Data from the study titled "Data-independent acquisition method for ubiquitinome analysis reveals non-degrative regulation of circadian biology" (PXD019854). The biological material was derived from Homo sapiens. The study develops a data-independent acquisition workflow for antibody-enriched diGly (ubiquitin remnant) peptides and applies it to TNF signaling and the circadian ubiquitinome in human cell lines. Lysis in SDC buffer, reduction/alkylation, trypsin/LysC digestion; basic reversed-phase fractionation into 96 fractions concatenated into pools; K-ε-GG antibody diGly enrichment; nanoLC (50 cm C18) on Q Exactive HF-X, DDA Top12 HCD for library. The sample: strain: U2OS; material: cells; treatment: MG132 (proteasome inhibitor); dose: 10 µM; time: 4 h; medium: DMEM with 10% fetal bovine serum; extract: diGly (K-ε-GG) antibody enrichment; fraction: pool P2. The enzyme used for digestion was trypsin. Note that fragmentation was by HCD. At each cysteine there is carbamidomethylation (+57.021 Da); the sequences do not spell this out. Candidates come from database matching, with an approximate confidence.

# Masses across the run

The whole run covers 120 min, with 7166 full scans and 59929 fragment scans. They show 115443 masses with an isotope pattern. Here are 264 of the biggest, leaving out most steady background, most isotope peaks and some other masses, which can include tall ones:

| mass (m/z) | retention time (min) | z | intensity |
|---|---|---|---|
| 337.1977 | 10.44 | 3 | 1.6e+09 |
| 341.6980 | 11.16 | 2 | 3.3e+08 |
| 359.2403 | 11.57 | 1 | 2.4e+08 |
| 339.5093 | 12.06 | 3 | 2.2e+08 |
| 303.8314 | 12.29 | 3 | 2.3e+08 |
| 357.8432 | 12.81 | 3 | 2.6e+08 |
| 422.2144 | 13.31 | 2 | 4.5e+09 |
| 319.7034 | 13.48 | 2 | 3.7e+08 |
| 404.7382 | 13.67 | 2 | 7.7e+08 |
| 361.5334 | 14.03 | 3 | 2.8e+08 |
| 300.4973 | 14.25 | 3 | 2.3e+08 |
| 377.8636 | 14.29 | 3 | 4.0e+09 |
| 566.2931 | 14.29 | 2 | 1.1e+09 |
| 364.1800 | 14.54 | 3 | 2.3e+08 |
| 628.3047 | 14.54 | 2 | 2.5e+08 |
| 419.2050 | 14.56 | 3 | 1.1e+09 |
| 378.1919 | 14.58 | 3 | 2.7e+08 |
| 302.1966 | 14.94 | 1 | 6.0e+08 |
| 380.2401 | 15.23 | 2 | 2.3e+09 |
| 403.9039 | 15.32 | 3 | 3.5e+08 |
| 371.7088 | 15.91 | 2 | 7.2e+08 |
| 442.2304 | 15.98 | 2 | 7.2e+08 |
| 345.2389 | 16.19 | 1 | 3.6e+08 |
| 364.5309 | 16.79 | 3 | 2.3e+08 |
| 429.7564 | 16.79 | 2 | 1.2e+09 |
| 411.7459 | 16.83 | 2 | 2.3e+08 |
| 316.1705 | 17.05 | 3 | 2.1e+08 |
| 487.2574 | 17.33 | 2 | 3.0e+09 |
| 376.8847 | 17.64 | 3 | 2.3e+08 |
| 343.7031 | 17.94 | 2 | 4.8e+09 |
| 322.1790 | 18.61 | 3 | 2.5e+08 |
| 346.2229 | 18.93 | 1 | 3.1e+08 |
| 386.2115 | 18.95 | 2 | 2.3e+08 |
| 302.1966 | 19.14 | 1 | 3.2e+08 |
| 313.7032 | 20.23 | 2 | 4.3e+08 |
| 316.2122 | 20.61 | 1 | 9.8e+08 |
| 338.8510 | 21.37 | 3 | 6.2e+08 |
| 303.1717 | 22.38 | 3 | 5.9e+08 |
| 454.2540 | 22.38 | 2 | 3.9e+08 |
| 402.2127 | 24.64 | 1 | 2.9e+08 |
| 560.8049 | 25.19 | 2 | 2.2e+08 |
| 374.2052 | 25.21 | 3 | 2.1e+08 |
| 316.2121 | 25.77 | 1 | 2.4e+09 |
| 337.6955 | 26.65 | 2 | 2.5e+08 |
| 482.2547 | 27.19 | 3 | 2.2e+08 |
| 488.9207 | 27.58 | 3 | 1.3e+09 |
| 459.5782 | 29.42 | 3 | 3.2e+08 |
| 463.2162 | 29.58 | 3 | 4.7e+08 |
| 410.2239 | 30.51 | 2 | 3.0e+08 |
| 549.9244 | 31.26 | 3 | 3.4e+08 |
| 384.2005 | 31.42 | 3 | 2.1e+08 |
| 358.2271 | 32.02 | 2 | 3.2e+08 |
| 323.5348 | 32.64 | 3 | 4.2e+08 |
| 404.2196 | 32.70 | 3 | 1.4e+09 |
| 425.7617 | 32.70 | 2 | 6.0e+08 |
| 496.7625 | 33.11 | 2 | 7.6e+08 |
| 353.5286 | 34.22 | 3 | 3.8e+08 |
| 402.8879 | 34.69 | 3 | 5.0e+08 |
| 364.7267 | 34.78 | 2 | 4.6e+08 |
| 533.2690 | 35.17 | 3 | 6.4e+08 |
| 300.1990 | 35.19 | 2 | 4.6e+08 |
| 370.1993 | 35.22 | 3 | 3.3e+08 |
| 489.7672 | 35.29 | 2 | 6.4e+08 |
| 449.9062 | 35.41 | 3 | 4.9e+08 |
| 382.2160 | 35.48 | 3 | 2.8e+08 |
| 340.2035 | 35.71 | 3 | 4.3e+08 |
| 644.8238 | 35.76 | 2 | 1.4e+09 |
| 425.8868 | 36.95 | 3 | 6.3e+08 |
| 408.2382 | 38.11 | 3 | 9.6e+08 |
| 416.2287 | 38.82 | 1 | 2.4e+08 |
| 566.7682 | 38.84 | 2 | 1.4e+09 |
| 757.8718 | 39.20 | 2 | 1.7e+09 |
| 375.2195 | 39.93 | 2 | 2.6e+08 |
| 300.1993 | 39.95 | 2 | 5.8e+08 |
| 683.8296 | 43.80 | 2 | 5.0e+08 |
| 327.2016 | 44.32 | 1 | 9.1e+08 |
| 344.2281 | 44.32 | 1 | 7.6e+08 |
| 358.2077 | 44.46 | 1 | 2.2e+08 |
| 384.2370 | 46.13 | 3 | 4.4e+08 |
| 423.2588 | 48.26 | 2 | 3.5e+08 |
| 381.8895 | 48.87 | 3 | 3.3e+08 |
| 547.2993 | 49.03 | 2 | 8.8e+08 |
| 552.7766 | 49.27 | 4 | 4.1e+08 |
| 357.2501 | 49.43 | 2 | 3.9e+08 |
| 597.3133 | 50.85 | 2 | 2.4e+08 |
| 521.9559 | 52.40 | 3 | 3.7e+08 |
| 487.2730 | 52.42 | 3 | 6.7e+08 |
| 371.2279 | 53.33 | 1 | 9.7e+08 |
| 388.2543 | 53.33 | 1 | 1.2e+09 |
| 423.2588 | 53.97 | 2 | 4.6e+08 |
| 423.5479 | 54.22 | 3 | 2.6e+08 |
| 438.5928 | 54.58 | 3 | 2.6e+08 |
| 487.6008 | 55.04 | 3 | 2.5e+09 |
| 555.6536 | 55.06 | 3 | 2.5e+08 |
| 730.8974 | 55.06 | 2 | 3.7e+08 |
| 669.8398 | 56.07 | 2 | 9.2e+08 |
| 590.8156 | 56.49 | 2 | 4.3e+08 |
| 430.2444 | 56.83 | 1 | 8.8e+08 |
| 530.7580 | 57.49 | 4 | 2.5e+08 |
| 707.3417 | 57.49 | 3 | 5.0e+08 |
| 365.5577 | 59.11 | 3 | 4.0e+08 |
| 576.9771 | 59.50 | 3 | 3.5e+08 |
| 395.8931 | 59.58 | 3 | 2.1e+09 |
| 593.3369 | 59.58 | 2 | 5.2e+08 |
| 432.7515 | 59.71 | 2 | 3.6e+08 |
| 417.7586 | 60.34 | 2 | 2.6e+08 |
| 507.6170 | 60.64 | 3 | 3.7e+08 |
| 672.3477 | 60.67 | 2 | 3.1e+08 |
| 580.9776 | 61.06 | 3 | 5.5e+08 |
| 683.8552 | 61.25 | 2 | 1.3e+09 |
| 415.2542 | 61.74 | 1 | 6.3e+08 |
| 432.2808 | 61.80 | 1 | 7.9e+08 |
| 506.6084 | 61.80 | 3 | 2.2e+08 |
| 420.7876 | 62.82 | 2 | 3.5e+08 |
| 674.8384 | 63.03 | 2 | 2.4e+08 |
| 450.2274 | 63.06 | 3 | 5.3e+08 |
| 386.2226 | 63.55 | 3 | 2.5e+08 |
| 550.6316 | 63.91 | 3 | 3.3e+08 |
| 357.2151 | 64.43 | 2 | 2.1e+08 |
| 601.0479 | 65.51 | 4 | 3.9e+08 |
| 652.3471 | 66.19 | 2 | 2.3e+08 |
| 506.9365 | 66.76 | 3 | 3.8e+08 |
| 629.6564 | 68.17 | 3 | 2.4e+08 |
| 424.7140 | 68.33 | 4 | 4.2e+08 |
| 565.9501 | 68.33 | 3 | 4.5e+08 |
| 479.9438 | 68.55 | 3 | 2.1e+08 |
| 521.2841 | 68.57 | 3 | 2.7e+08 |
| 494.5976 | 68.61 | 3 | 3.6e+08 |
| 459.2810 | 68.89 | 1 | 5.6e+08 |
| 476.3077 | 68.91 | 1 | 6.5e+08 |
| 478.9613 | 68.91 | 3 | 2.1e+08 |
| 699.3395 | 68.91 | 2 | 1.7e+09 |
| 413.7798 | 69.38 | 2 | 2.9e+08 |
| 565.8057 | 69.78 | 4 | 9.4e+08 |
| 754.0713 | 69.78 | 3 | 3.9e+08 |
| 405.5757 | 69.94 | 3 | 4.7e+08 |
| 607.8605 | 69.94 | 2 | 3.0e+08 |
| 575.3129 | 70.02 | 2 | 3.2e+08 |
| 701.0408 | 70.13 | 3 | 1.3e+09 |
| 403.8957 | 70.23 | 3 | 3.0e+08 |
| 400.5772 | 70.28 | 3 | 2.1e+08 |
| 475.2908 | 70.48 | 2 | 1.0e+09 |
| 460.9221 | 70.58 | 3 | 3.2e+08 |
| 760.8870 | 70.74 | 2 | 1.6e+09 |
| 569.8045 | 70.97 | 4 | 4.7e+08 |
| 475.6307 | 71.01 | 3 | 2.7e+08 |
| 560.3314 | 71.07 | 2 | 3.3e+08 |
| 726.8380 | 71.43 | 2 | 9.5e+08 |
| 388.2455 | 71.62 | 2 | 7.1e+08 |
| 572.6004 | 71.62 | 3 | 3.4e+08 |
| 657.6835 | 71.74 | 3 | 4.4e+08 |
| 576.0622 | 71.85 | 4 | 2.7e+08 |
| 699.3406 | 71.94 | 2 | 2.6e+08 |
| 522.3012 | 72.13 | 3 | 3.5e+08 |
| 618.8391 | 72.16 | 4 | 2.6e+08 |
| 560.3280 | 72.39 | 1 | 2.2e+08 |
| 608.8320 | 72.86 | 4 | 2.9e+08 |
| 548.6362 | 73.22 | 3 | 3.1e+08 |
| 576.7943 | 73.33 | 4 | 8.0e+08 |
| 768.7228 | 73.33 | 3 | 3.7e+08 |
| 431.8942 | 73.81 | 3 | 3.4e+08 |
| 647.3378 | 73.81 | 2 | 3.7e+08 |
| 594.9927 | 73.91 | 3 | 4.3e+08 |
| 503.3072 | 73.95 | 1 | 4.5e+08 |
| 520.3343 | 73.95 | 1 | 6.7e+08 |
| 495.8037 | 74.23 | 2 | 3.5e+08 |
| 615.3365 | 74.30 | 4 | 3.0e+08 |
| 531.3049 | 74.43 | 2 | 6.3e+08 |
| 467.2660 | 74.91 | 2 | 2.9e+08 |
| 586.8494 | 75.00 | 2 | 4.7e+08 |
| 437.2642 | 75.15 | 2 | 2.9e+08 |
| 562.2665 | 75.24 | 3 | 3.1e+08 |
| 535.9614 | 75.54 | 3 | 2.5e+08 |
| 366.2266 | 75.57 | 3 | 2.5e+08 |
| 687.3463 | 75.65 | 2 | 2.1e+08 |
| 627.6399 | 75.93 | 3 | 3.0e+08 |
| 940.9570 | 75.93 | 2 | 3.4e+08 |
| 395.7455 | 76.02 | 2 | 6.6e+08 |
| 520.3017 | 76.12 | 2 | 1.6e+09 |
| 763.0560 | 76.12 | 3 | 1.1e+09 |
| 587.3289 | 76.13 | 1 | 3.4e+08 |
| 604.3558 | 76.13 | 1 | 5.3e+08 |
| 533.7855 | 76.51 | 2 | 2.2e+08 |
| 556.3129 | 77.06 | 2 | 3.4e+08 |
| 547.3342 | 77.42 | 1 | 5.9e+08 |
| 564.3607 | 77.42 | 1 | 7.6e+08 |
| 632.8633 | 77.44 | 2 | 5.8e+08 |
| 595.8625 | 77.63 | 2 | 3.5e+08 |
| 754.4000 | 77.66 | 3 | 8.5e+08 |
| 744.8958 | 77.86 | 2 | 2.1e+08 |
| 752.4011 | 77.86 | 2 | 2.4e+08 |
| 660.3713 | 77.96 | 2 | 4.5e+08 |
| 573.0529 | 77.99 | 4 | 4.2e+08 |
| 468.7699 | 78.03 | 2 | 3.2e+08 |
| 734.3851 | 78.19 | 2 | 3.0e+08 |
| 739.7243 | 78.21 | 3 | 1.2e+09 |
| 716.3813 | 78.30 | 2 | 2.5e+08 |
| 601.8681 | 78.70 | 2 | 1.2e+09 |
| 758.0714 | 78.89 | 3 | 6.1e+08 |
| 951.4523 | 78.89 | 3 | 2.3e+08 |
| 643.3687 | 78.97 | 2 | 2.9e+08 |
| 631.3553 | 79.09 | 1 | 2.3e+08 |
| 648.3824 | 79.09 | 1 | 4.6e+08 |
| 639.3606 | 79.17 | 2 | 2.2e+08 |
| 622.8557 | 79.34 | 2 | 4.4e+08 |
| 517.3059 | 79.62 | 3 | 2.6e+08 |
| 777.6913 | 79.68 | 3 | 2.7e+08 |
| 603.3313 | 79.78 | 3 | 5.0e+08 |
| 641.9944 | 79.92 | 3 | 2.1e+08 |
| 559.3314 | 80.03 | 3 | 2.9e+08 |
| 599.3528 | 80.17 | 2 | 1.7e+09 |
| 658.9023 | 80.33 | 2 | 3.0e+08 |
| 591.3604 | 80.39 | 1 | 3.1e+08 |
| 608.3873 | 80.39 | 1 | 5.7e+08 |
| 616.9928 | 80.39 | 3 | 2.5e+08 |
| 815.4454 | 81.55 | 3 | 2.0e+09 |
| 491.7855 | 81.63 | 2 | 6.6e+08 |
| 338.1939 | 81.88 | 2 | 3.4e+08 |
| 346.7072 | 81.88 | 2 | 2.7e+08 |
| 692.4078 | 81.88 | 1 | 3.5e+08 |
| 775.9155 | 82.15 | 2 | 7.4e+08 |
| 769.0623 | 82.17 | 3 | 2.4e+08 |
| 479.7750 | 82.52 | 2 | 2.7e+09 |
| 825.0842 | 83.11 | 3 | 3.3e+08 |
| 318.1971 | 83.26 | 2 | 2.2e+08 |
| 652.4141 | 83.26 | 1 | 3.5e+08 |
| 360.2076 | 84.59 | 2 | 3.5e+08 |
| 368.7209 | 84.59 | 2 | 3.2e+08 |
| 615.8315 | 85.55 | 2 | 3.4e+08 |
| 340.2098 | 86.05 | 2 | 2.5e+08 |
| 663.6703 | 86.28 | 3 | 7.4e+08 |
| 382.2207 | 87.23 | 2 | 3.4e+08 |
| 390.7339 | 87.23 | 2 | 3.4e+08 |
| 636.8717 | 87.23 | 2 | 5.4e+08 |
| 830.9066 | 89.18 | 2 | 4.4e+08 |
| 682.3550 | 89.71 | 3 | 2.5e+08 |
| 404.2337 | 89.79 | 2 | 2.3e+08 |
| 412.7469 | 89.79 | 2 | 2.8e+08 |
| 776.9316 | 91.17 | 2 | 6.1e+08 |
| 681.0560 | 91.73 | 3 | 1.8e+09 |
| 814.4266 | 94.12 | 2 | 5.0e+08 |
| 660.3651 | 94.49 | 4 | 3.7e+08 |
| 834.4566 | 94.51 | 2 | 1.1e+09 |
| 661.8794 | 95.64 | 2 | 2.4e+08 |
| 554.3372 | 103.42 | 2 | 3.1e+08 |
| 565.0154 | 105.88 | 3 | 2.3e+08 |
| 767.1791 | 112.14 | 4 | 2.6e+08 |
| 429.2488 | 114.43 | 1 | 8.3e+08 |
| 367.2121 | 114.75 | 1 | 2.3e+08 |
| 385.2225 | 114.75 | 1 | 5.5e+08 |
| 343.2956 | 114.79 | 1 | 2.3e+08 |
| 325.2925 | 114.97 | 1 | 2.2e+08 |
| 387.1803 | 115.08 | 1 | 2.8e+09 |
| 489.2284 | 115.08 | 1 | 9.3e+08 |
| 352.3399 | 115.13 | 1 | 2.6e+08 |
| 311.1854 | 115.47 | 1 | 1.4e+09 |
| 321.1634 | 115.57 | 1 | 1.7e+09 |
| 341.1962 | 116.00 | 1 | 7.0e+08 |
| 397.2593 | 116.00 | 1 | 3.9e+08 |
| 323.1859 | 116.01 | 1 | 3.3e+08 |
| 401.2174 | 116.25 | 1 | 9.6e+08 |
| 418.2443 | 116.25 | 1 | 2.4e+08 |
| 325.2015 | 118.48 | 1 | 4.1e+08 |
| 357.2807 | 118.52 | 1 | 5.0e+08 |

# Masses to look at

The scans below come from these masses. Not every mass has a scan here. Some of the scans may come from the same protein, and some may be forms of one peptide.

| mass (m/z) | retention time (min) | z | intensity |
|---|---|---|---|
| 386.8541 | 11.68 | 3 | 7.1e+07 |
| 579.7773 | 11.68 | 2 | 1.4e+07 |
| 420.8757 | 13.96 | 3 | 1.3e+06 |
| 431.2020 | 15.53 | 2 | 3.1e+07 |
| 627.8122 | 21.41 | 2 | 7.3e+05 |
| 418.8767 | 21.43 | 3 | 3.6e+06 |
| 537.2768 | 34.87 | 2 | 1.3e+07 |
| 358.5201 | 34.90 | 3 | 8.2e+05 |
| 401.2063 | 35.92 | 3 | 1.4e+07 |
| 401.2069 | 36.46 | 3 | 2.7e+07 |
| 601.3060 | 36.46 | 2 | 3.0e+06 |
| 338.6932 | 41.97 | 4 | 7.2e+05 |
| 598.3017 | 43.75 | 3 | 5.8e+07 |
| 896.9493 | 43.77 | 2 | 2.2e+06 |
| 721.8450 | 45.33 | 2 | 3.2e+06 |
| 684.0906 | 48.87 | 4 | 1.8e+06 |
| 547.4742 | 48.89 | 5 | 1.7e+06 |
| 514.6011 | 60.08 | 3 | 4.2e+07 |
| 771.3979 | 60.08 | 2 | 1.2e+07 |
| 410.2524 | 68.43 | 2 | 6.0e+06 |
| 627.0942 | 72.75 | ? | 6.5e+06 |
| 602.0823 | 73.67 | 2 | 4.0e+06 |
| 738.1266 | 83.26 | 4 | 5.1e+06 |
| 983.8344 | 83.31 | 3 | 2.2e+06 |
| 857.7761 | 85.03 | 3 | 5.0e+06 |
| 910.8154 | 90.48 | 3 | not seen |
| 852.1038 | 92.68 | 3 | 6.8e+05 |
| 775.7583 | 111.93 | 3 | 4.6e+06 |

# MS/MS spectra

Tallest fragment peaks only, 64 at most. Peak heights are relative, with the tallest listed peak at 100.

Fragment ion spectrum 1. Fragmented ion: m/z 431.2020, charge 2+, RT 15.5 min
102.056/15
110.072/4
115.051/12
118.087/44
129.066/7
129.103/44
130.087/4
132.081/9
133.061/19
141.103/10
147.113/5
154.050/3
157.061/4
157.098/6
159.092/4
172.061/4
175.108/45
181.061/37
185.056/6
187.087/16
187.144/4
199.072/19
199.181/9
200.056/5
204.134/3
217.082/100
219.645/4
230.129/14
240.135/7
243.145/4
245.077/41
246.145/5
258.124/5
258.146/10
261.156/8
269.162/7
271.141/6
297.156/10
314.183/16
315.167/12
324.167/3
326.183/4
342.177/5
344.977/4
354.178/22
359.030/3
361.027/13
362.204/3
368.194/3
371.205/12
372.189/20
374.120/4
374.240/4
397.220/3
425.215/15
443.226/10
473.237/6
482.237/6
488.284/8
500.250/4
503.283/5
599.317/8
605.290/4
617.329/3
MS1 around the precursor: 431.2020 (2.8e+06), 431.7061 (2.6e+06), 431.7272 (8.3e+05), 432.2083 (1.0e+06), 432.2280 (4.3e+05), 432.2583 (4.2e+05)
Interpreted peaks:
y1 +V 118.087
y2 +G 175.108
y3 +A 246.145
y4 +K(+114.04) 488.284
y5 +E 617.329
b2 +DE 245.077
b3 +E 374.120
y2-H2O 157.098
y5-H2O 599.317
a2 217.082
int(K(+114.04)AG) 371.205
int(EK(+114.04)A-H2O) 425.215
int(EK(+114.04)A) 443.226
int(EK(+114.04)AG) 500.250
immonium E 102.056
Best hit: DEEK(+114.04)AGV
Match confidence: high
Next best: none found

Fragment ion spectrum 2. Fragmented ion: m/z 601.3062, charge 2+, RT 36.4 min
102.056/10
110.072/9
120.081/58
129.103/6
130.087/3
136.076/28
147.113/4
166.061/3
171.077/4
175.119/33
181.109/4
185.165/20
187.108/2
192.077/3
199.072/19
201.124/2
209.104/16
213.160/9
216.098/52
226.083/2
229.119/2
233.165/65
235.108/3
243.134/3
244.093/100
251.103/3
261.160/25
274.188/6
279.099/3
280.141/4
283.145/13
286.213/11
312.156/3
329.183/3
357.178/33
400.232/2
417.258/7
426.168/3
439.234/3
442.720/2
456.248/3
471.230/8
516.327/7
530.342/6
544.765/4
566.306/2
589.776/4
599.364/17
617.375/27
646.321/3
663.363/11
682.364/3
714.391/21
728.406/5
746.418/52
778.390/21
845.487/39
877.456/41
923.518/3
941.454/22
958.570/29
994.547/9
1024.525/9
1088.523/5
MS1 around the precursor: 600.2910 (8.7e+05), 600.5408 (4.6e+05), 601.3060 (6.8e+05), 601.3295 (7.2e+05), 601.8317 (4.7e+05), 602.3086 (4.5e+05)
Interpreted peaks:
y1 +R 175.119
y2 +V 274.188
y3 +K(+114.04) 516.327
y4 +M(+15.99) 663.363
y5 +D 778.390
y6 +Y 941.454
y6(2+) 471.230
y7 +F 1088.523
y7(2+) 544.765
b2 +IF 261.160
y4-CH4SO 599.364
y5-CH4SO 714.391
y6-CH4SO 877.456
y6-CH4SO(2+) 439.234
y7-CH4SO 1024.525
a2 233.165
int(FYD) 426.168
immonium F 120.081
immonium Y 136.076
Best hit: IFYDM(+15.99)K(+114.04)VR
Match confidence: high
Next best: none found

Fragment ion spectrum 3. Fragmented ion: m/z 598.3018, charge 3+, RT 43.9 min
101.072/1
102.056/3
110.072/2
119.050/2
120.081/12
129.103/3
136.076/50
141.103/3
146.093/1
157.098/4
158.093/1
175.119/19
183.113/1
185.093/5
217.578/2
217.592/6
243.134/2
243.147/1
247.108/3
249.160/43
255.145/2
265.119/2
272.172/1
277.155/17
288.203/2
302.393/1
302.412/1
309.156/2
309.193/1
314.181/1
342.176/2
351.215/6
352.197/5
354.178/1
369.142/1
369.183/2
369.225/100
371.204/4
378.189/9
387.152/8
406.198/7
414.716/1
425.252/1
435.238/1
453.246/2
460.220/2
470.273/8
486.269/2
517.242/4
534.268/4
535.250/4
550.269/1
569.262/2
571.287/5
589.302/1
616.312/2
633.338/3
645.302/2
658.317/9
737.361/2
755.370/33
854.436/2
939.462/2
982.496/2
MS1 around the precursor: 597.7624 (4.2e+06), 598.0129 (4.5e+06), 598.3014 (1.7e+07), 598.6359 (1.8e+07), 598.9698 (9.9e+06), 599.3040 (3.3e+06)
Interpreted peaks:
y1 +R 175.119
y2 +P 272.172
y3 +P 369.225
y5 +SD 571.287
y6 +S 658.317
y7 +P 755.370
y7(2+) 378.189
y8 +V 854.436
y9 +Q 982.496
b2 +YL 277.155
b3 +E 406.198
b4 +Y 569.262
b6 +K(+114.04)Q 939.462
y1-NH3 158.093
y2-NH3 255.145
y3-H2O 351.215
y3-NH3 352.197
y7-H2O 737.361
y7-H2O(2+) 369.183
a2 249.160
int(PS-CO) 157.098
int(PS) 185.093
int(LE) 243.134
int(K(+114.04)Q) 371.204
int(PSSD) 387.152
int(K(+114.04)QV) 470.273
int(EYK(+114.04)-H2O) 517.242
int(YK(+114.04)Q) 534.268
int(EYK(+114.04)) 535.250
int(YK(+114.04)QV) 633.338
immonium Q 101.072
immonium E 102.056
immonium Y 136.076
Best hit: YLEYK(+114.04)QVPSSDPPR
Match confidence: high
Next best: none found

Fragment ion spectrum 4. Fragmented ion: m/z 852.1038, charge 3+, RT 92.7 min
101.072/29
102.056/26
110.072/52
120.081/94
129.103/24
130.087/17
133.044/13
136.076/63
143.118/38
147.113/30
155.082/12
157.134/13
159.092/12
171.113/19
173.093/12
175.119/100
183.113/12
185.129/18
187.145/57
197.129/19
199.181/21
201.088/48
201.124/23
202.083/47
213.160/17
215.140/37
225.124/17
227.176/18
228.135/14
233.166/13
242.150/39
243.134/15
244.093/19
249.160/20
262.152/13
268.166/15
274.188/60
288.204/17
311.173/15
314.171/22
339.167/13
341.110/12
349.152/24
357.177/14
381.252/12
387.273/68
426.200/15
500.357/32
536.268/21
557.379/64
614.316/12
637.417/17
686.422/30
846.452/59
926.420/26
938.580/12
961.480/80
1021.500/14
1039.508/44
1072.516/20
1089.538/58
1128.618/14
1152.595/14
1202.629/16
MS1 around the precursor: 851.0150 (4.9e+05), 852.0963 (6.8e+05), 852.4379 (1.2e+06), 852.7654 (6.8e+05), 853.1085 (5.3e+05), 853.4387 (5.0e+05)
Interpreted peaks:
y1 +R 175.119
y2 +V 274.188
y3 +I 387.273
y4 +L 500.357
y5 +G 557.379
y6 +E 686.422
y7 +C 846.452
y8 +D 961.480
y9 +Q 1089.538
y10 +L 1202.629
b3 +(-17.03)-QNL 339.167
b4 +S 426.200
b7 +K(+114.04)EE 926.420
b8 +L 1039.508
b9 +I 1152.595
y9-NH3 1072.516
y9-H2O(2+) 536.268
b8-H2O 1021.500
a3 311.173
int(GL-CO) 143.118
int(IA-CO) 157.134
int(GL) 171.113
int(AE-CO) 173.093
int(LS-H2O) 183.113
int(IA) 185.129
int(LI-CO) 199.181
int(AE) 201.088
int(LS) 201.124
int(IV) 213.160
int(EL-CO) 215.140
int(EL-H2O) 225.124
int(LI) 227.176
int(NL) 228.135
int(LQ) 242.150
int(EL) 243.134
int(QD) 244.093
int(IAE) 314.171
int(LQD) 357.177
int(K(+114.04)EEL) 614.316
immonium Q 101.072
immonium E 102.056
immonium C(cam) 133.044
Best hit: (-17.03)-QNLSK(+114.04)EELIAELQDCEGLIVR
Match confidence: high
Next best: none found

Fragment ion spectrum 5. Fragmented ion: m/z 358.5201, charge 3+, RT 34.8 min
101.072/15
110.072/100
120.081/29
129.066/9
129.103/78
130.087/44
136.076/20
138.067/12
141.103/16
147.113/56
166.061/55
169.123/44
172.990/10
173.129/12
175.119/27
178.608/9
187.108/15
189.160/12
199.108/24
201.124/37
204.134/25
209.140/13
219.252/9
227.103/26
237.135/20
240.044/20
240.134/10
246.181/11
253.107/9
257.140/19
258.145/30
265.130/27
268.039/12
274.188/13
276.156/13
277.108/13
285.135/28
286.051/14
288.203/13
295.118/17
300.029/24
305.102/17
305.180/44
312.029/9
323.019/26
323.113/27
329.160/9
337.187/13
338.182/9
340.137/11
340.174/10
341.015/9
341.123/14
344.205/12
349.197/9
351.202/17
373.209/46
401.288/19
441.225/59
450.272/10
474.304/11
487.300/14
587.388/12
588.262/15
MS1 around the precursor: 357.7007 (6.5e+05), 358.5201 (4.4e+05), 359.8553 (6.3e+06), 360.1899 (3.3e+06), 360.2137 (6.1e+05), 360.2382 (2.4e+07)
Interpreted peaks:
y1 +K 147.113
y2 +E 276.156
y3 +P 373.209
y3(2+) 187.108
b2 +HF 285.135
b4 +VG 441.225
b5 +M(+15.99) 588.262
y1-H2O 129.103
y1-NH3 130.087
y2-H2O 258.145
a2 257.140
precursor-CH4SO(3+) 337.187
immonium H 110.072
immonium F 120.081
Best hit: HFVGM(+15.99)LPEK
Match confidence: high
Next best: none found

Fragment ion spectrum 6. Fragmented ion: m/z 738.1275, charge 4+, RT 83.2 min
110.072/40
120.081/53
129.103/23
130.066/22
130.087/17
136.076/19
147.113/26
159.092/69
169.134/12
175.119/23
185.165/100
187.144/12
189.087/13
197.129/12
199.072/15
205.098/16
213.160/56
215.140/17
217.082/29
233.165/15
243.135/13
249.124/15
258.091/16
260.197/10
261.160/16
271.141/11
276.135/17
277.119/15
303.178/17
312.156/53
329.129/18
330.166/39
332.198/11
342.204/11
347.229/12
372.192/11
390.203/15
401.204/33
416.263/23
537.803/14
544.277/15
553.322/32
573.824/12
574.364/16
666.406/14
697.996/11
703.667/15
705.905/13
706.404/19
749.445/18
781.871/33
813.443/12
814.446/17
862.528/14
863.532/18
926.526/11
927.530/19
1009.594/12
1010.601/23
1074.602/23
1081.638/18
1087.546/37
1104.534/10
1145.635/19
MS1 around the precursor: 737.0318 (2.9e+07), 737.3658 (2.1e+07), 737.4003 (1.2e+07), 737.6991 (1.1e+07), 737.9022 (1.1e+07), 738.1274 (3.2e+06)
Interpreted peaks:
y1 +K 147.113
y2 +L 260.197
y9 1087.546
y9(2+) 544.277
y13(2+) 781.871
b2 +VL 213.160
b3 +E 342.204
y1-H2O 129.103
y1-NH3 130.087
a2 185.165
int(VNG) 271.141
int(PCA) 329.129
int(FLA) 332.198
int(VNGT) 372.192
int(LEF) 390.203
immonium H 110.072
immonium F 120.081
immonium Y 136.076
Best hit: VLEFLAK(+114.04)VNGTTPCAFPTHYEEALK
Match confidence: fairly high
Next best: none found
Likely interfering peptide: DTLAFLM(+15.99)IHLQR (2+, m/z 737.40): y1 175.119, b2 217.082, y2 303.178, b3 330.166, b4 401.204, y3 416.263, y4 553.322, y5 666.406, y6 813.443, y7 926.526

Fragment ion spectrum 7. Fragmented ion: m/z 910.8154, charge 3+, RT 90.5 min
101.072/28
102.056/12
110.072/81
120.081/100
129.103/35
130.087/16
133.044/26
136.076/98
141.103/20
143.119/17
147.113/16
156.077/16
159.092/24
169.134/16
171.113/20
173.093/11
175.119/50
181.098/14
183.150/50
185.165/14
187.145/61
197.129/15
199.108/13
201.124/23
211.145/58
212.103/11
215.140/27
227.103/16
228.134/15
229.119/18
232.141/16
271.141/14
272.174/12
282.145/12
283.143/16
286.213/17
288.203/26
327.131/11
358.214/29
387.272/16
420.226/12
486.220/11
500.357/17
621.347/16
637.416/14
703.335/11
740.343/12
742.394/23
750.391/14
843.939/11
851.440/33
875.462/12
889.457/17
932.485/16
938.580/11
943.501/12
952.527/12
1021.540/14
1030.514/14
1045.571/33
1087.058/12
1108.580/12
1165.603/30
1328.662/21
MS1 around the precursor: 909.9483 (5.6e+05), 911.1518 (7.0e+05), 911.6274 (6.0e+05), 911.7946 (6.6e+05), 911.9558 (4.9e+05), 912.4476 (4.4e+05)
Interpreted peaks: none
Best hit: unknown

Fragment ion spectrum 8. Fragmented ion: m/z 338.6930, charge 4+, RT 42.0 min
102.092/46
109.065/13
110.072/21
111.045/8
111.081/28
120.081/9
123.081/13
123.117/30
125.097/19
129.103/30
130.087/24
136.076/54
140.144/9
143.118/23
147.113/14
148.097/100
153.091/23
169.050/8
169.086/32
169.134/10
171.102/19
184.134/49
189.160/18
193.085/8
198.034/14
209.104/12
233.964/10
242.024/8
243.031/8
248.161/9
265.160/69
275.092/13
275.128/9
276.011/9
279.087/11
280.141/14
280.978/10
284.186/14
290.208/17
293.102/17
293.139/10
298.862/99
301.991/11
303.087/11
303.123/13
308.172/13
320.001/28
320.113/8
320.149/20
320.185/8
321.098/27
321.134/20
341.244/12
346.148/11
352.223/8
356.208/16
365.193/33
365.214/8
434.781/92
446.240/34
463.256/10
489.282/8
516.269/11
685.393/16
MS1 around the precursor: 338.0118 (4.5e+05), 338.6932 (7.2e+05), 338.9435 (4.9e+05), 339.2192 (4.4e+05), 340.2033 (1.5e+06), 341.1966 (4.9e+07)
Interpreted peaks: none
Best hit: unidentified

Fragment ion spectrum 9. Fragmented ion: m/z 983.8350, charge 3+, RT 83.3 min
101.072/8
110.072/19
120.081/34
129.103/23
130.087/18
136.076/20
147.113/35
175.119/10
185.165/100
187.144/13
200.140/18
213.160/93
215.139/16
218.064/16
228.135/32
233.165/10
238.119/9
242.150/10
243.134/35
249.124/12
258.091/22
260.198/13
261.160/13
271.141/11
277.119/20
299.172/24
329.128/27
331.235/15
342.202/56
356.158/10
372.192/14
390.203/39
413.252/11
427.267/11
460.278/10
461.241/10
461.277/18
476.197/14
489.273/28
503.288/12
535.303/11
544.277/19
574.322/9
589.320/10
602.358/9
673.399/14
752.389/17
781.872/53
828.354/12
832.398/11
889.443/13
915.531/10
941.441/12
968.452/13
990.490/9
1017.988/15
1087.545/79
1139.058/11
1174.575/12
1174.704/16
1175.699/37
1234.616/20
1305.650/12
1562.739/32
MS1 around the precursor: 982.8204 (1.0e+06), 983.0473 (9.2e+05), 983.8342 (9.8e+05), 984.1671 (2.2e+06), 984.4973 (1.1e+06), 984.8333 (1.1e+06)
The same neutral mass as scan 6, at another charge and at about the same time. Shared peaks include that scan's b2, b3, y1, y2, y9, y9(2+) and y13(2+).
Interpreted peaks:
y1 +K 147.113
y2 +L 260.198
y3 +A 331.235
y4 +E 460.278
y5 +E 589.320
y6 +Y 752.389
y7 +H 889.443
y8 +T 990.490
y9 +P 1087.545
y9(2+) 544.277
y10 +F 1234.616
y11 +A 1305.650
y13 +PC 1562.739
y13(2+) 781.872
y14(2+) +T 832.398
y17(2+) +NGT 968.452
y18(2+) +V 1017.988
y19(2+) +K(+114.04) 1139.058
y20(2+) +A 1174.575
b2 +VL 213.160
b3 +E 342.202
b4 +F 489.273
b5 +L 602.358
b6 +A 673.399
b7 +K(+114.04) 915.531
y1-H2O 129.103
y1-NH3 130.087
a2 185.165
a4 461.277
int(LE-CO) 215.139
int(FL-CO) 233.165
int(LE) 243.134
int(EF-CO) 249.124
int(PC) 258.091
int(FL) 261.160
int(VNG) 271.141
int(EF) 277.119
int(PCA) 329.128
int(VNGT) 372.192
int(LEF) 390.203
int(AK(+114.04)V) 413.252
int(LAK(+114.04)) 427.267
int(EFLA) 461.241
int(PCAF) 476.197
int(LEFL) 503.288
immonium H 110.072
immonium F 120.081
immonium Y 136.076
Best hit: VLEFLAK(+114.04)VNGTTPCAFPTHYEEALK
Match confidence: high
Next best: none found

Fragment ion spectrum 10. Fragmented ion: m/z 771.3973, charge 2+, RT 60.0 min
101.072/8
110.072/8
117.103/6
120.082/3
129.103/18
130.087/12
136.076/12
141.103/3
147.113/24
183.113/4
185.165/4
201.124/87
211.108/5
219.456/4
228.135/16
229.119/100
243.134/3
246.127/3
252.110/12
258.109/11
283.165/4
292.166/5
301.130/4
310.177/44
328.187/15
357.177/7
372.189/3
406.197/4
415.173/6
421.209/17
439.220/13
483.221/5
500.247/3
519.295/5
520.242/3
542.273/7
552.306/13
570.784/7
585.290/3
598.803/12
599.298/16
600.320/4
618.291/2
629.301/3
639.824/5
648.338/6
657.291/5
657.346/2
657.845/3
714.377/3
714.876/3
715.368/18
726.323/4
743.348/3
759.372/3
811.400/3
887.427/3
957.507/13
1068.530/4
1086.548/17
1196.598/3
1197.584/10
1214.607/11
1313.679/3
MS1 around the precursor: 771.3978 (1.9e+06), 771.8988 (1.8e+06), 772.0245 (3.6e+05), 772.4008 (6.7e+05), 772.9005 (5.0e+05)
Interpreted peaks:
y1 +K 147.113
y2 +Y 310.177
y3 +E 439.220
y4 +L 552.306
y5 +Y 715.368
y6 +K(+114.04) 957.507
y7 +E 1086.548
y8 +Q 1214.607
y9 +V 1313.679
y9(2+) 657.346
b2 +DL 229.119
b3 +V 328.187
b5 +QE 585.290
y1-H2O 129.103
y1-NH3 130.087
y2-H2O 292.166
y3-H2O 421.209
y7-H2O 1068.530
y8-H2O 1196.598
y8-NH3 1197.584
y8-H2O(2+) 598.803
y8-NH3(2+) 599.298
y9-H2O(2+) 648.338
b2-H2O 211.108
a2 201.124
int(VQ) 228.135
int(LE) 243.134
int(QE) 258.109
int(VQE) 357.177
int(EK(+114.04)) 372.189
int(YLE) 406.197
int(QEK(+114.04)) 500.247
int(K(+114.04)YL) 519.295
immonium Q 101.072
immonium Y 136.076
y9(2+) iso1 657.845
Best hit: DLVQEK(+114.04)YLEYK
Match confidence: high
Next best: none found

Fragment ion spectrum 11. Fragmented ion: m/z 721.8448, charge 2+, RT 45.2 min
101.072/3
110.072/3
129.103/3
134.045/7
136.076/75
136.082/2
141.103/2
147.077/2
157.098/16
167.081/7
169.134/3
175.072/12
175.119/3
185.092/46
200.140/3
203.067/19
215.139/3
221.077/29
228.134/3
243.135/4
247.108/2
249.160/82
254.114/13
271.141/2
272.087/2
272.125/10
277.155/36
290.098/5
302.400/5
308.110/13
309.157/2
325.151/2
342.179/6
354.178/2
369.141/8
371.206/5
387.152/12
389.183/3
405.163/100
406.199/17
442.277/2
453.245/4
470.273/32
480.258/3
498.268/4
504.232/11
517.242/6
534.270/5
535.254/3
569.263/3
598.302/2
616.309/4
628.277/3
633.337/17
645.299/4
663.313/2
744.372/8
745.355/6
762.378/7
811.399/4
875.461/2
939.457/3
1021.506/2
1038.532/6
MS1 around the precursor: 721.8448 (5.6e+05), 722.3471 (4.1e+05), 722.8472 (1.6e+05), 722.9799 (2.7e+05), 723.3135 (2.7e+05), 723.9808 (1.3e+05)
Relative to scan 3, this peptide measures about 350.21 Da lighter. The peaks in common include scan 3's b2, b3, b4 and b6. Shifted by that mass: that scan's y5 to 221.077 (y2 here), y6 to 308.110 (y3 here), y7 to 405.163 (y4 here), y8 to 504.232 (y5 here).
Interpreted peaks:
y1 +D 134.045
y2 +S 221.077
y3 +S 308.110
y4 +P 405.163
y5 +V 504.232
b2 +YL 277.155
b3 +E 406.199
b4 +Y 569.263
b5 +K(+114.04) 811.399
b6 +Q 939.457
b7 +V 1038.532
y2-H2O 203.067
y3-H2O 290.098
y4-H2O 387.152
b7-NH3 1021.506
a2 249.160
int(SS-CO) 147.077
int(PS-CO) 157.098
int(PS-H2O) 167.081
int(SS) 175.072
int(PS) 185.092
int(QV-CO) 200.140
int(LE-CO) 215.139
int(QV) 228.134
int(LE) 243.135
int(PSS-H2O) 254.114
int(PSS) 272.125
int(K(+114.04)Q) 371.206
int(K(+114.04)QV) 470.273
int(EYK(+114.04)-H2O) 517.242
int(YK(+114.04)Q) 534.270
int(EYK(+114.04)) 535.254
int(YK(+114.04)QV) 633.337
int(EYK(+114.04)Q) 663.313
immonium Q 101.072
immonium Y 136.076
Best hit: YLEYK(+114.04)QVPSSD
Match confidence: high
Next best: none found

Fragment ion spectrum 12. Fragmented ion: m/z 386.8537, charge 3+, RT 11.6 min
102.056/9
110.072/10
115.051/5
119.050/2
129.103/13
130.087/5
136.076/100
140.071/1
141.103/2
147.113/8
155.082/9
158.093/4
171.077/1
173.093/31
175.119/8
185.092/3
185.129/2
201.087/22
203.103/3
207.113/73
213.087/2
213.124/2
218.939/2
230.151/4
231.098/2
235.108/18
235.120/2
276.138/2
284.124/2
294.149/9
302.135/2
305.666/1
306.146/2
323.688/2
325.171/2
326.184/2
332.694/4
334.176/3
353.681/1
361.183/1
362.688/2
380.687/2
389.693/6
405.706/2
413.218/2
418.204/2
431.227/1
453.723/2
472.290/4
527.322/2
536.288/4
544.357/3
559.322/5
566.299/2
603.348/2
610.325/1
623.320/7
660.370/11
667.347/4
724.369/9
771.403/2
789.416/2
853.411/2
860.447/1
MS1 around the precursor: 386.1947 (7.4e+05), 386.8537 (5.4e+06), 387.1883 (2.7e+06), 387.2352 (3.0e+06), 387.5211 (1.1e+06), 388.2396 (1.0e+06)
Interpreted peaks:
y1 +K 147.113
y2 +M(+15.99) 294.149
y3 +K(+114.04) 536.288
y4 +S 623.320
y5 +T 724.369
y5(2+) 362.688
y6 +E 853.411
b2 +AY 235.108
b3 +A 306.146
y1-H2O 129.103
y1-NH3 130.087
y2-CH4SO 230.151
y2-H2O 276.138
y3-CH4SO 472.290
y4-CH4SO 559.322
y5-CH4SO 660.370
y5-H2O(2+) 353.681
y6-CH4SO 789.416
y6-H2O(2+) 418.204
y7-CH4SO 860.447
y7-H2O(2+) 453.723
a2 207.113
int(AE-CO) 173.093
int(AE) 201.087
int(ET-CO) 203.103
int(ET-H2O) 213.087
int(ET) 231.098
int(AET-H2O) 284.124
int(AET) 302.135
int(TSK(+114.04)-H2O) 413.218
int(TSK(+114.04)) 431.227
immonium E 102.056
immonium Y 136.076
Best hit: AYAETSK(+114.04)M(+15.99)K
Match confidence: high
Next best: none found

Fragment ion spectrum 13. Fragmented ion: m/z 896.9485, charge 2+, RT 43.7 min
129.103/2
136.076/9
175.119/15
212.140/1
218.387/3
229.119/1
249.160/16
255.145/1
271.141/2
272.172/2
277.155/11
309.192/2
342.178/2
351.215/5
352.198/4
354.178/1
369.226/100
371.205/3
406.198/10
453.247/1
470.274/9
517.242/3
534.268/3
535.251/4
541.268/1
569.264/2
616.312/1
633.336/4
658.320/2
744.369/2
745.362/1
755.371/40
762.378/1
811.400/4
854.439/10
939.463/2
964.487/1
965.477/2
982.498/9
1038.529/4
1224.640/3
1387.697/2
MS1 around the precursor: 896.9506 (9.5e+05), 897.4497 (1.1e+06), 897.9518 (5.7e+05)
The same neutral mass as scan 3, in a different charge state and at about the same time. The peaks in common include scan 3's b6, y1, y2, y3, y6, y7, y8 and y9.
Interpreted peaks:
y1 +R 175.119
y2 +P 272.172
y3 +P 369.226
y6 +SSD 658.320
y7 +P 755.371
y8 +V 854.439
y9 +Q 982.498
y10 +K(+114.04) 1224.640
y11 +Y 1387.697
b2 +YL 277.155
b3 +E 406.198
b4 +Y 569.264
b5 +K(+114.04) 811.400
b6 +Q 939.463
b7 +V 1038.529
y2-NH3 255.145
y3-H2O 351.215
y3-NH3 352.198
y9-H2O 964.487
y9-NH3 965.477
a2 249.160
a4 541.268
int(K(+114.04)Q) 371.205
int(K(+114.04)QV) 470.274
int(EYK(+114.04)-H2O) 517.242
int(YK(+114.04)Q) 534.268
int(EYK(+114.04)) 535.251
int(YK(+114.04)QV) 633.336
immonium Y 136.076
Best hit: YLEYK(+114.04)QVPSSDPPR
Match confidence: high
Next best: none found

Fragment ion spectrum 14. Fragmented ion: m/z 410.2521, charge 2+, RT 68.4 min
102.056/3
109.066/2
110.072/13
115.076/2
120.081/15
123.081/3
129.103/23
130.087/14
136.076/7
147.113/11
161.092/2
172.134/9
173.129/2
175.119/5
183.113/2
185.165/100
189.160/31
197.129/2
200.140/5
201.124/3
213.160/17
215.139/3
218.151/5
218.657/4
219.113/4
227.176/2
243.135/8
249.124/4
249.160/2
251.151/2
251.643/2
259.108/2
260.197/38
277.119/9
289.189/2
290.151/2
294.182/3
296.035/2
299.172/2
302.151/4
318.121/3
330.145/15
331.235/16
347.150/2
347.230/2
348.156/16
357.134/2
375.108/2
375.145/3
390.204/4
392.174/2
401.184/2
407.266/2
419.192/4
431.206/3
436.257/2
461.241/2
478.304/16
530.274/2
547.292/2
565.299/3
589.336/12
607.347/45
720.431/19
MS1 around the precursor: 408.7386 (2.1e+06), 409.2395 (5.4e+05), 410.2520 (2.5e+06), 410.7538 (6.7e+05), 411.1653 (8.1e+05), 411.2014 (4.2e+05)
Interpreted peaks:
y1 +K 147.113
y2 +A 218.151
y3 +L 331.235
y4 +F 478.304
y5 +E 607.347
y6 +L 720.431
b2 +VL 213.160
y1-H2O 129.103
y1-NH3 130.087
y2-H2O 200.140
y2-NH3 201.124
y5-H2O 589.336
a2 185.165
int(LE-CO) 215.139
int(LE) 243.135
int(EF-CO) 249.124
int(EF-H2O) 259.108
int(EF) 277.119
int(LEF) 390.204
int(EFLA) 461.241
immonium E 102.056
immonium F 120.081
Best hit: VLEFLAK
Match confidence: high
Next best: none found

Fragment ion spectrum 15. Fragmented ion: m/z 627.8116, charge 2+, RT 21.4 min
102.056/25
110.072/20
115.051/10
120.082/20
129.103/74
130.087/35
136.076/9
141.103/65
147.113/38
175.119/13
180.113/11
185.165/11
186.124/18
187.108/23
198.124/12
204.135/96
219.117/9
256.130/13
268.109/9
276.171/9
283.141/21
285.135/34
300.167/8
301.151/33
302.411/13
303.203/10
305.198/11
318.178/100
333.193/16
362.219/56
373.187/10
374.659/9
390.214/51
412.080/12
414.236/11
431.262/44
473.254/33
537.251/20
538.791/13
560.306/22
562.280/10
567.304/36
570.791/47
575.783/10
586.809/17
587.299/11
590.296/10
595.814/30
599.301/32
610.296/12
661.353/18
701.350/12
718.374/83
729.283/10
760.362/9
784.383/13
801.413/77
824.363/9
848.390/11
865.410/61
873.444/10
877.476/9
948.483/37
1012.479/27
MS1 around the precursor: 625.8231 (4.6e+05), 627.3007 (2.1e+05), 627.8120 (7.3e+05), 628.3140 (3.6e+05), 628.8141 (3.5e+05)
Interpreted peaks:
y1 +K 147.113
y2 +G 204.135
y3 +N 318.178
y4 +L 431.262
y5 +E 560.306
y6 +T 661.353
y7 +G 718.374
y8 +M(+15.99) 865.410
y9 +F 1012.479
b2 +K(+114.04)F 390.214
b3 +M(+15.99) 537.251
b6 +GTE 824.363
y1-H2O 129.103
y1-NH3 130.087
y2-H2O 186.124
y2-NH3 187.108
y3-H2O 300.167
y3-NH3 301.151
y4-NH3 414.236
y7-NH3 701.350
y8-CH4SO 801.413
y8-NH3 848.390
y9-CH4SO 948.483
b2-NH3 373.187
b3-CH4SO 473.254
b6-CH4SO 760.362
b7-CH4SO 873.444
a2 362.219
precursor-CH4SO(2+) 595.814
immonium E 102.056
immonium F 120.082
Best hit: K(+114.04)FM(+15.99)GTELNGK
Match confidence: high
Next best: none found

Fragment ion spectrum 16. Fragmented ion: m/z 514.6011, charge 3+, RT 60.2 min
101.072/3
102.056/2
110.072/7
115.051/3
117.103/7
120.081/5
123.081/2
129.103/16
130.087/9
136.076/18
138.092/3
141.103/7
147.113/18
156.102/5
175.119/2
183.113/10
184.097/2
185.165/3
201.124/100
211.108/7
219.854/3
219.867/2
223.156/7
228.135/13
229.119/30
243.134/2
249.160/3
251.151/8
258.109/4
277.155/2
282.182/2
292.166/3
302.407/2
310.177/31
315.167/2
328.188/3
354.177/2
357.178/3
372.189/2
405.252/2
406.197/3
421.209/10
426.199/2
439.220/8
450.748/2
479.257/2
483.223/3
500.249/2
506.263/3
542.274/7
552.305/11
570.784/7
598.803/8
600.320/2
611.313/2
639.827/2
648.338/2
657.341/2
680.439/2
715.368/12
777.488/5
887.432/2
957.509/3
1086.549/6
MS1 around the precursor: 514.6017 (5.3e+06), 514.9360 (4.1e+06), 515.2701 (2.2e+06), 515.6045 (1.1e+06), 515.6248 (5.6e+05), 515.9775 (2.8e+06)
Same neutral mass as scan 10, in a different charge state and at about the same time. The peaks in common include that scan's y1, y2, y3, y4, y5, y6, y7 and y9(2+).
Interpreted peaks:
y1 +K 147.113
y2 +Y 310.177
y3 +E 439.220
y4 +L 552.305
y5 +Y 715.368
y6 +K(+114.04) 957.509
y6(2+) 479.257
y7 +E 1086.549
y9(2+) +VQ 657.341
b2 +DL 229.119
b3 +V 328.188
y1-H2O 129.103
y1-NH3 130.087
y2-H2O 292.166
y3-H2O 421.209
y8-H2O(2+) 598.803
y9-H2O(2+) 648.338
b2-H2O 211.108
a2 201.124
int(VQ) 228.135
int(LE) 243.134
int(YL-CO) 249.160
int(QE) 258.109
int(YL) 277.155
int(EK(+114.04)-H2O) 354.177
int(VQE) 357.178
int(EK(+114.04)) 372.189
int(YLE) 406.197
int(QEK(+114.04)) 500.249
immonium Q 101.072
immonium E 102.056
immonium Y 136.076
Best hit: DLVQEK(+114.04)YLEYK
Match confidence: high
Next best: none found

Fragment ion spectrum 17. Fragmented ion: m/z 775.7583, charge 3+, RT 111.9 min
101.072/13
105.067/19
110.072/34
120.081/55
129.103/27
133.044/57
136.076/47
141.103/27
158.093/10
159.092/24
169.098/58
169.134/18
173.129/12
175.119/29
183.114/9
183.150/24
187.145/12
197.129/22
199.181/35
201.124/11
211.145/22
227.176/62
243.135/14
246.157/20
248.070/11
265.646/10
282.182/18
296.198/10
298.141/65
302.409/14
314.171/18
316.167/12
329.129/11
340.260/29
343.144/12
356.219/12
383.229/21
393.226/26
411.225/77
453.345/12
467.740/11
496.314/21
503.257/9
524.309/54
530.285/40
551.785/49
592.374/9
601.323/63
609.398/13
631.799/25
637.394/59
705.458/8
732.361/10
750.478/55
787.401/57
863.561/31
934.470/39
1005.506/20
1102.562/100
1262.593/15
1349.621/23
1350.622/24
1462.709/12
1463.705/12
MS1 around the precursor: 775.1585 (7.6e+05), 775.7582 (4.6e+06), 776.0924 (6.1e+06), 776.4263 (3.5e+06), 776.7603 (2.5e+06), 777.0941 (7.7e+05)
Interpreted peaks:
y1 +R 175.119
y2 +A 246.157
y3 +F 393.226
y4 +H 530.285
y4(2+) 265.646
y5 +A 601.323
y6 +W 787.401
y7 +F 934.470
y7(2+) 467.740
y8 +A 1005.506
y8(2+) 503.257
y9 +P 1102.562
y9(2+) 551.785
y10 +C 1262.593
y10(2+) 631.799
y11 +S 1349.621
y12 +L 1462.709
b2 +LP 211.145
b3 +A 282.182
b4 +E 411.225
b5 +L 524.309
b6 +L 637.394
b7 +L 750.478
b8 +L 863.561
y1-NH3 158.093
a2 183.150
a4 383.229
a5 496.314
a6 609.398
int(PA-CO) 141.103
int(PA) 169.098
int(LS-CO) 173.129
int(LS-H2O) 183.114
int(LL-CO) 199.181
int(LS) 201.124
int(LL) 227.176
int(EL) 243.135
int(SC) 248.070
int(PAE) 298.141
int(AEL) 314.171
int(PAF) 316.167
int(CPA) 329.129
int(LLL) 340.260
int(ELL) 356.219
int(LLLL) 453.345
immonium H 110.072
immonium F 120.081
immonium C(cam) 133.044
immonium W 159.092
y11 iso1 1350.622
y12 iso1 1463.705
Best hit: LPAELLLLLSCPAFWAHFAR
Match confidence: high
Next best: none found

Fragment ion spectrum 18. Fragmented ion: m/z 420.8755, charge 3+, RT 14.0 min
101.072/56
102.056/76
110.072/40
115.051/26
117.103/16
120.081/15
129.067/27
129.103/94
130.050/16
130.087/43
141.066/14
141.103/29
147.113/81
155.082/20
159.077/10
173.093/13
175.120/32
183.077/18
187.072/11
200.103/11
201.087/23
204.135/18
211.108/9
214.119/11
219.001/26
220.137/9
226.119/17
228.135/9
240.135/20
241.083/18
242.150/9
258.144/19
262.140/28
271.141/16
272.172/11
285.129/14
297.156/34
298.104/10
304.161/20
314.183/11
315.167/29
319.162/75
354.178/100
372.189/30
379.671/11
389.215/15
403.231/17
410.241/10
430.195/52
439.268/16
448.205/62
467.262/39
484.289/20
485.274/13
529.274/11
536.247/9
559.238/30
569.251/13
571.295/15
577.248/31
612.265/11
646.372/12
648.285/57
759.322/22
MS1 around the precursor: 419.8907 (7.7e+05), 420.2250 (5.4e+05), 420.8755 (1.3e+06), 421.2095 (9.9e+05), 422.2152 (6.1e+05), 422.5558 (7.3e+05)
Interpreted peaks:
y1 +K 147.113
y2 +D 262.140
y3 +G 319.162
y4 +E 448.205
y5 +E 577.248
y6 +A 648.285
b2 +EK(+114.04) 372.189
b3 +I 485.274
y1-H2O 129.103
y1-NH3 130.087
y4-H2O 430.195
y5-H2O 559.238
y7-NH3 759.322
y7-H2O(2+) 379.671
b2-H2O 354.178
b3-H2O 467.262
a1 102.056
int(EG-CO) 159.077
int(AE-CO) 173.093
int(AE-H2O) 183.077
int(EG) 187.072
int(QA) 200.103
int(AE) 201.087
int(IQ) 242.150
int(K(+114.04)IQ) 484.289
immonium Q 101.072
Best hit: EK(+114.04)IQAEEGDK
Match confidence: high
Next best: none found

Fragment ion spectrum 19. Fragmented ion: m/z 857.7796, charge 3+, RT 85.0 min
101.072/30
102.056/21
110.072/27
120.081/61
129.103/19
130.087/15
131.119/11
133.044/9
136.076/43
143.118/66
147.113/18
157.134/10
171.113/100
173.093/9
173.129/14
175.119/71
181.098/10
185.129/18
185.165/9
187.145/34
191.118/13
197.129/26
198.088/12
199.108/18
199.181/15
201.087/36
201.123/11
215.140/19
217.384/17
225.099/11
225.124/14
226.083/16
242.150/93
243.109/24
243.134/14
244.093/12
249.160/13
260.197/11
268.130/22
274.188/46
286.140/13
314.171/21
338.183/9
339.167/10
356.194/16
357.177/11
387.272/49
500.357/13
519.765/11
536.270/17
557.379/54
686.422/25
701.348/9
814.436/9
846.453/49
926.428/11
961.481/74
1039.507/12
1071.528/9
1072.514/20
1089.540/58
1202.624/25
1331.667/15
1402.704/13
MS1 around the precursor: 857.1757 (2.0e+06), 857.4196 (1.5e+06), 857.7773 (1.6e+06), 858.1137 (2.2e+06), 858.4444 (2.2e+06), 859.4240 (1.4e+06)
Relative to scan 4, the neutral mass is about 17.03 Da heavier. Shared peaks include that scan's y3, y4, y5, y6, y7, y8, y9 and y10. Shifted by that mass: that scan's b3 to 356.194.
Interpreted peaks:
y1 +R 175.119
y2 +V 274.188
y3 +I 387.272
y4 +L 500.357
y5 +G 557.379
y6 +E 686.422
y7 +C 846.453
y8 +D 961.481
y9 +Q 1089.540
y10 +L 1202.624
y11 +E 1331.667
y12 +A 1402.704
b2 +QN 243.109
b3 +L 356.194
y9-H2O 1071.528
y9-NH3 1072.514
y9-H2O(2+) 536.270
b2-H2O 225.099
b2-NH3 226.083
b3-H2O 338.183
b3-NH3 339.167
b7-NH3 926.428
b8-NH3 1039.507
b8-H2O(2+) 519.765
a1 101.072
int(GL-CO) 143.118
int(IA-CO) 157.134
int(GL) 171.113
int(AE-CO) 173.093
int(LS-CO) 173.129
int(IA) 185.129
int(AE) 201.087
int(LS) 201.123
int(EL-CO) 215.140
int(EL-H2O) 225.124
int(LQ) 242.150
int(EL) 243.134
int(QD) 244.093
int(IAE) 314.171
int(LQD) 357.177
immonium E 102.056
immonium C(cam) 133.044
Best hit: QNLSK(+114.04)EELIAELQDCEGLIVR
Match confidence: high
Next best: none found

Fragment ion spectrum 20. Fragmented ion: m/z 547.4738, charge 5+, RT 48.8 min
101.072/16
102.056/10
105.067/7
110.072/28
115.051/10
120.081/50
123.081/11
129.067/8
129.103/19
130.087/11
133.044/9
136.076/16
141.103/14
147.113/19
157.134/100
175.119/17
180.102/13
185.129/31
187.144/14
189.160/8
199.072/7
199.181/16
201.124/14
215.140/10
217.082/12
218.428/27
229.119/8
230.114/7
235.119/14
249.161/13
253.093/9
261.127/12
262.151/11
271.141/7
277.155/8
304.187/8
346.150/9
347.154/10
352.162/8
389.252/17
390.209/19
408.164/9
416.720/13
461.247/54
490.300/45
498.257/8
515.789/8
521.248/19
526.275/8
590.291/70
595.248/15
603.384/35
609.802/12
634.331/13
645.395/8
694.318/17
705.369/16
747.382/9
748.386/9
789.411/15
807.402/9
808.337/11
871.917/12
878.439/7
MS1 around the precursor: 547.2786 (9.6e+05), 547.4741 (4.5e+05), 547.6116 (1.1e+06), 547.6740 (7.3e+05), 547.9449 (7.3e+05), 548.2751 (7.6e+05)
Interpreted peaks:
y1 +R 175.119
y2 +S 262.151
y3 +Q 390.209
y4 +A 461.247
y5 +E 590.291
y6(2+) +K(+114.04) 416.720
y13(2+) 748.386
y15(2+) +SC 871.917
b2 +AL 185.129
b8 878.439
a2 157.134
int(VDH) 352.162
immonium Q 101.072
immonium E 102.056
immonium H 110.072
immonium C(cam) 133.044
Best hit: ALVDHENVISCPHLGASTK(+114.04)EAQSR
Match confidence: fairly high
Next best: none found

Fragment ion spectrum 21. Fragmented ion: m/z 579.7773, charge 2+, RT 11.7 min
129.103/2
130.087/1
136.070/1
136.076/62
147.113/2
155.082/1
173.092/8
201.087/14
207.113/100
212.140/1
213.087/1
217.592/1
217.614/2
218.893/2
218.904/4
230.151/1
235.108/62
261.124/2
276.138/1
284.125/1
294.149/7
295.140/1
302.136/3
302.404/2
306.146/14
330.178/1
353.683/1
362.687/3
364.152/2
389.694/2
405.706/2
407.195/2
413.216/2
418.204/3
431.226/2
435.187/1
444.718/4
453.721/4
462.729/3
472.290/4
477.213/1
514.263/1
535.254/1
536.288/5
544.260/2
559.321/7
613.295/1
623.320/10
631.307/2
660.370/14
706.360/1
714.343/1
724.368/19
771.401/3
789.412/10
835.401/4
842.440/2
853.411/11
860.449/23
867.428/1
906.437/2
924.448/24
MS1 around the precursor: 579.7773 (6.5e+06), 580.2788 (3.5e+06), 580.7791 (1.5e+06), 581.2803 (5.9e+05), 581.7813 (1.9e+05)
The same neutral mass as scan 12, in a different charge state and at about the same time. Shared peaks include that scan's b3, y1, y2, y3, y4, y5, y5(2+) and y6.
Interpreted peaks:
y1 +K 147.113
y2 +M(+15.99) 294.149
y3 +K(+114.04) 536.288
y4 +S 623.320
y5 +T 724.368
y5(2+) 362.687
y6 +E 853.411
y7 +A 924.448
y7(2+) 462.729
y8(2+) +Y 544.260
b2 +AY 235.108
b3 +A 306.146
b4 +E 435.187
y1-H2O 129.103
y1-NH3 130.087
y2-CH4SO 230.151
y2-H2O 276.138
y3-CH4SO 472.290
y4-CH4SO 559.321
y5-CH4SO 660.370
y5-H2O 706.360
y5-H2O(2+) 353.683
y6-CH4SO 789.412
y6-H2O 835.401
y6-H2O(2+) 418.204
y7-CH4SO 860.449
y7-H2O 906.437
y7-H2O(2+) 453.721
y8-H2O(2+) 535.254
a2 207.113
a4 407.195
int(AE-CO) 173.092
int(AE) 201.087
int(AET-H2O) 284.125
int(AET) 302.136
int(SK(+114.04)) 330.178
int(YAE) 364.152
int(TSK(+114.04)-H2O) 413.216
int(TSK(+114.04)) 431.226
int(SK(+114.04)M(+15.99)) 477.213
immonium Y 136.076
Best hit: AYAETSK(+114.04)M(+15.99)K
Match confidence: high
Next best: none found

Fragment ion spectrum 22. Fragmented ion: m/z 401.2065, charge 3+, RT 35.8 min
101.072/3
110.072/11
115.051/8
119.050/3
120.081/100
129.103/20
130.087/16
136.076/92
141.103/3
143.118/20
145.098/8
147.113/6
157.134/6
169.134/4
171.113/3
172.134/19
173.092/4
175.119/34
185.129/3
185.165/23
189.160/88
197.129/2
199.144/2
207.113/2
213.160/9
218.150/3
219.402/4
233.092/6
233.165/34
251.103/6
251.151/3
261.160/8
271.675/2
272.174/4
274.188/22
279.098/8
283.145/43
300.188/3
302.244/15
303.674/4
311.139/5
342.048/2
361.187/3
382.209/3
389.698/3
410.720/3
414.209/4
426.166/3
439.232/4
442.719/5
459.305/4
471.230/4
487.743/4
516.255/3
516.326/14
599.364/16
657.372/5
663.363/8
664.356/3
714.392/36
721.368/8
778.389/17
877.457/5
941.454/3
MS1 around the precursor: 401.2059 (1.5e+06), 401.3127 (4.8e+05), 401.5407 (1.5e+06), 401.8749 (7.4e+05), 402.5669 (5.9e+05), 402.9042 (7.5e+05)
Same neutral mass as scan 2, in a different charge state. Shared peaks include that scan's b2, y1, y2, y3, y4, y5, y6 and y6(2+).
Interpreted peaks:
y1 +R 175.119
y2 +V 274.188
y3 +K(+114.04) 516.326
y4 +M(+15.99) 663.363
y5 +D 778.389
y5(2+) 389.698
y6 +Y 941.454
y6(2+) 471.230
b2 +IF 261.160
y4-CH4SO 599.364
y5-CH4SO 714.392
y6-CH4SO 877.457
y6-CH4SO(2+) 439.232
a2 233.165
int(YD-CO) 251.103
int(YD) 279.098
int(FY-CO) 283.145
int(FY) 311.139
int(FYD) 426.166
immonium F 120.081
immonium Y 136.076
Best hit: IFYDM(+15.99)K(+114.04)VR
Match confidence: high
Next best: none found

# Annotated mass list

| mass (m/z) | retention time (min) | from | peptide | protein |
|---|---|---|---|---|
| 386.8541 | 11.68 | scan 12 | AYAETSK(+114.04)M(+15.99)K | MAGEB2 |
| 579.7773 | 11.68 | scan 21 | AYAETSK(+114.04)M(+15.99)K | MAGEB2 |
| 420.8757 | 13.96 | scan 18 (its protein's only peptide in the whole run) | EK(+114.04)IQAEEGDK | ZRANB3 (rests on one peptide) |
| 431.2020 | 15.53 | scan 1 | DEEK(+114.04)AGV | MAGEB2 |
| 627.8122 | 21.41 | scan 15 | K(+114.04)FM(+15.99)GTELNGK | PHGDH |
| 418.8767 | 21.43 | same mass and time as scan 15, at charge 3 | K(+114.04)FM(+15.99)GTELNGK | PHGDH |
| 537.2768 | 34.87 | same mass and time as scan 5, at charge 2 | HFVGM(+15.99)LPEK | DSTN |
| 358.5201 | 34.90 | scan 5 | HFVGM(+15.99)LPEK | DSTN |
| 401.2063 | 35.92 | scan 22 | IFYDM(+15.99)K(+114.04)VR | DSTN |
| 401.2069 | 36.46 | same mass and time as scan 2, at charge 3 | IFYDM(+15.99)K(+114.04)VR | DSTN |
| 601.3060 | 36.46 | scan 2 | IFYDM(+15.99)K(+114.04)VR | DSTN |
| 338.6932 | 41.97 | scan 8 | unknown | - |
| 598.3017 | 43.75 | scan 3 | YLEYK(+114.04)QVPSSDPPR | MAGEB2 |
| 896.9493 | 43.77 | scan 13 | YLEYK(+114.04)QVPSSDPPR | MAGEB2 |
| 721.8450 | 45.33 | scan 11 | YLEYK(+114.04)QVPSSD | MAGEB2 |
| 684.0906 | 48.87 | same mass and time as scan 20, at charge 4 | ALVDHENVISCPHLGASTK(+114.04)EAQSR | PHGDH |
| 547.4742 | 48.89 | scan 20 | ALVDHENVISCPHLGASTK(+114.04)EAQSR | PHGDH |
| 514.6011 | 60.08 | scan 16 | DLVQEK(+114.04)YLEYK | MAGEB2 |
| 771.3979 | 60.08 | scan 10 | DLVQEK(+114.04)YLEYK | MAGEB2 |
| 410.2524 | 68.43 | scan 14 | VLEFLAK | MAGEB2 (or a close relative) |
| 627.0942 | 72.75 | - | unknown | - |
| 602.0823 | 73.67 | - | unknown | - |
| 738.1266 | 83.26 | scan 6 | VLEFLAK(+114.04)VNGTTPCAFPTHYEEALK | MAGEB2 |
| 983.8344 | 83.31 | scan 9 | VLEFLAK(+114.04)VNGTTPCAFPTHYEEALK | MAGEB2 |
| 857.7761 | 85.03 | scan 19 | QNLSK(+114.04)EELIAELQDCEGLIVR | PHGDH |
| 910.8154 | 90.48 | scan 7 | unknown | - |
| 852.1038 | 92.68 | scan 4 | (-17.03)-QNLSK(+114.04)EELIAELQDCEGLIVR | PHGDH |
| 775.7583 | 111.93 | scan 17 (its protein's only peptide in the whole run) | LPAELLLLLSCPAFWAHFAR | TYSND1 (rests on one peptide) |

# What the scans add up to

- Scans 1, 3, 6, 9, 10, 11, 12, 13, 14, 16 and 21: 7 peptides of Melanoma-associated antigen B2 (MAGEB2, O15479). These scans cover residues 251-270 and 279-319 of its 319 residues. 1 of the peptides could also come from a close relative.
- Scans 2, 5 and 22: 2 peptides of Destrin (DSTN, P60981). These scans cover residues 14-21 and 70-78 of its 165 residues.
- Scans 4, 15, 19 and 20: 3 peptides of D-3-phosphoglycerate dehydrogenase (PHGDH, O43175). These scans cover residues 34-54, 137-146 and 271-294 of its 533 residues.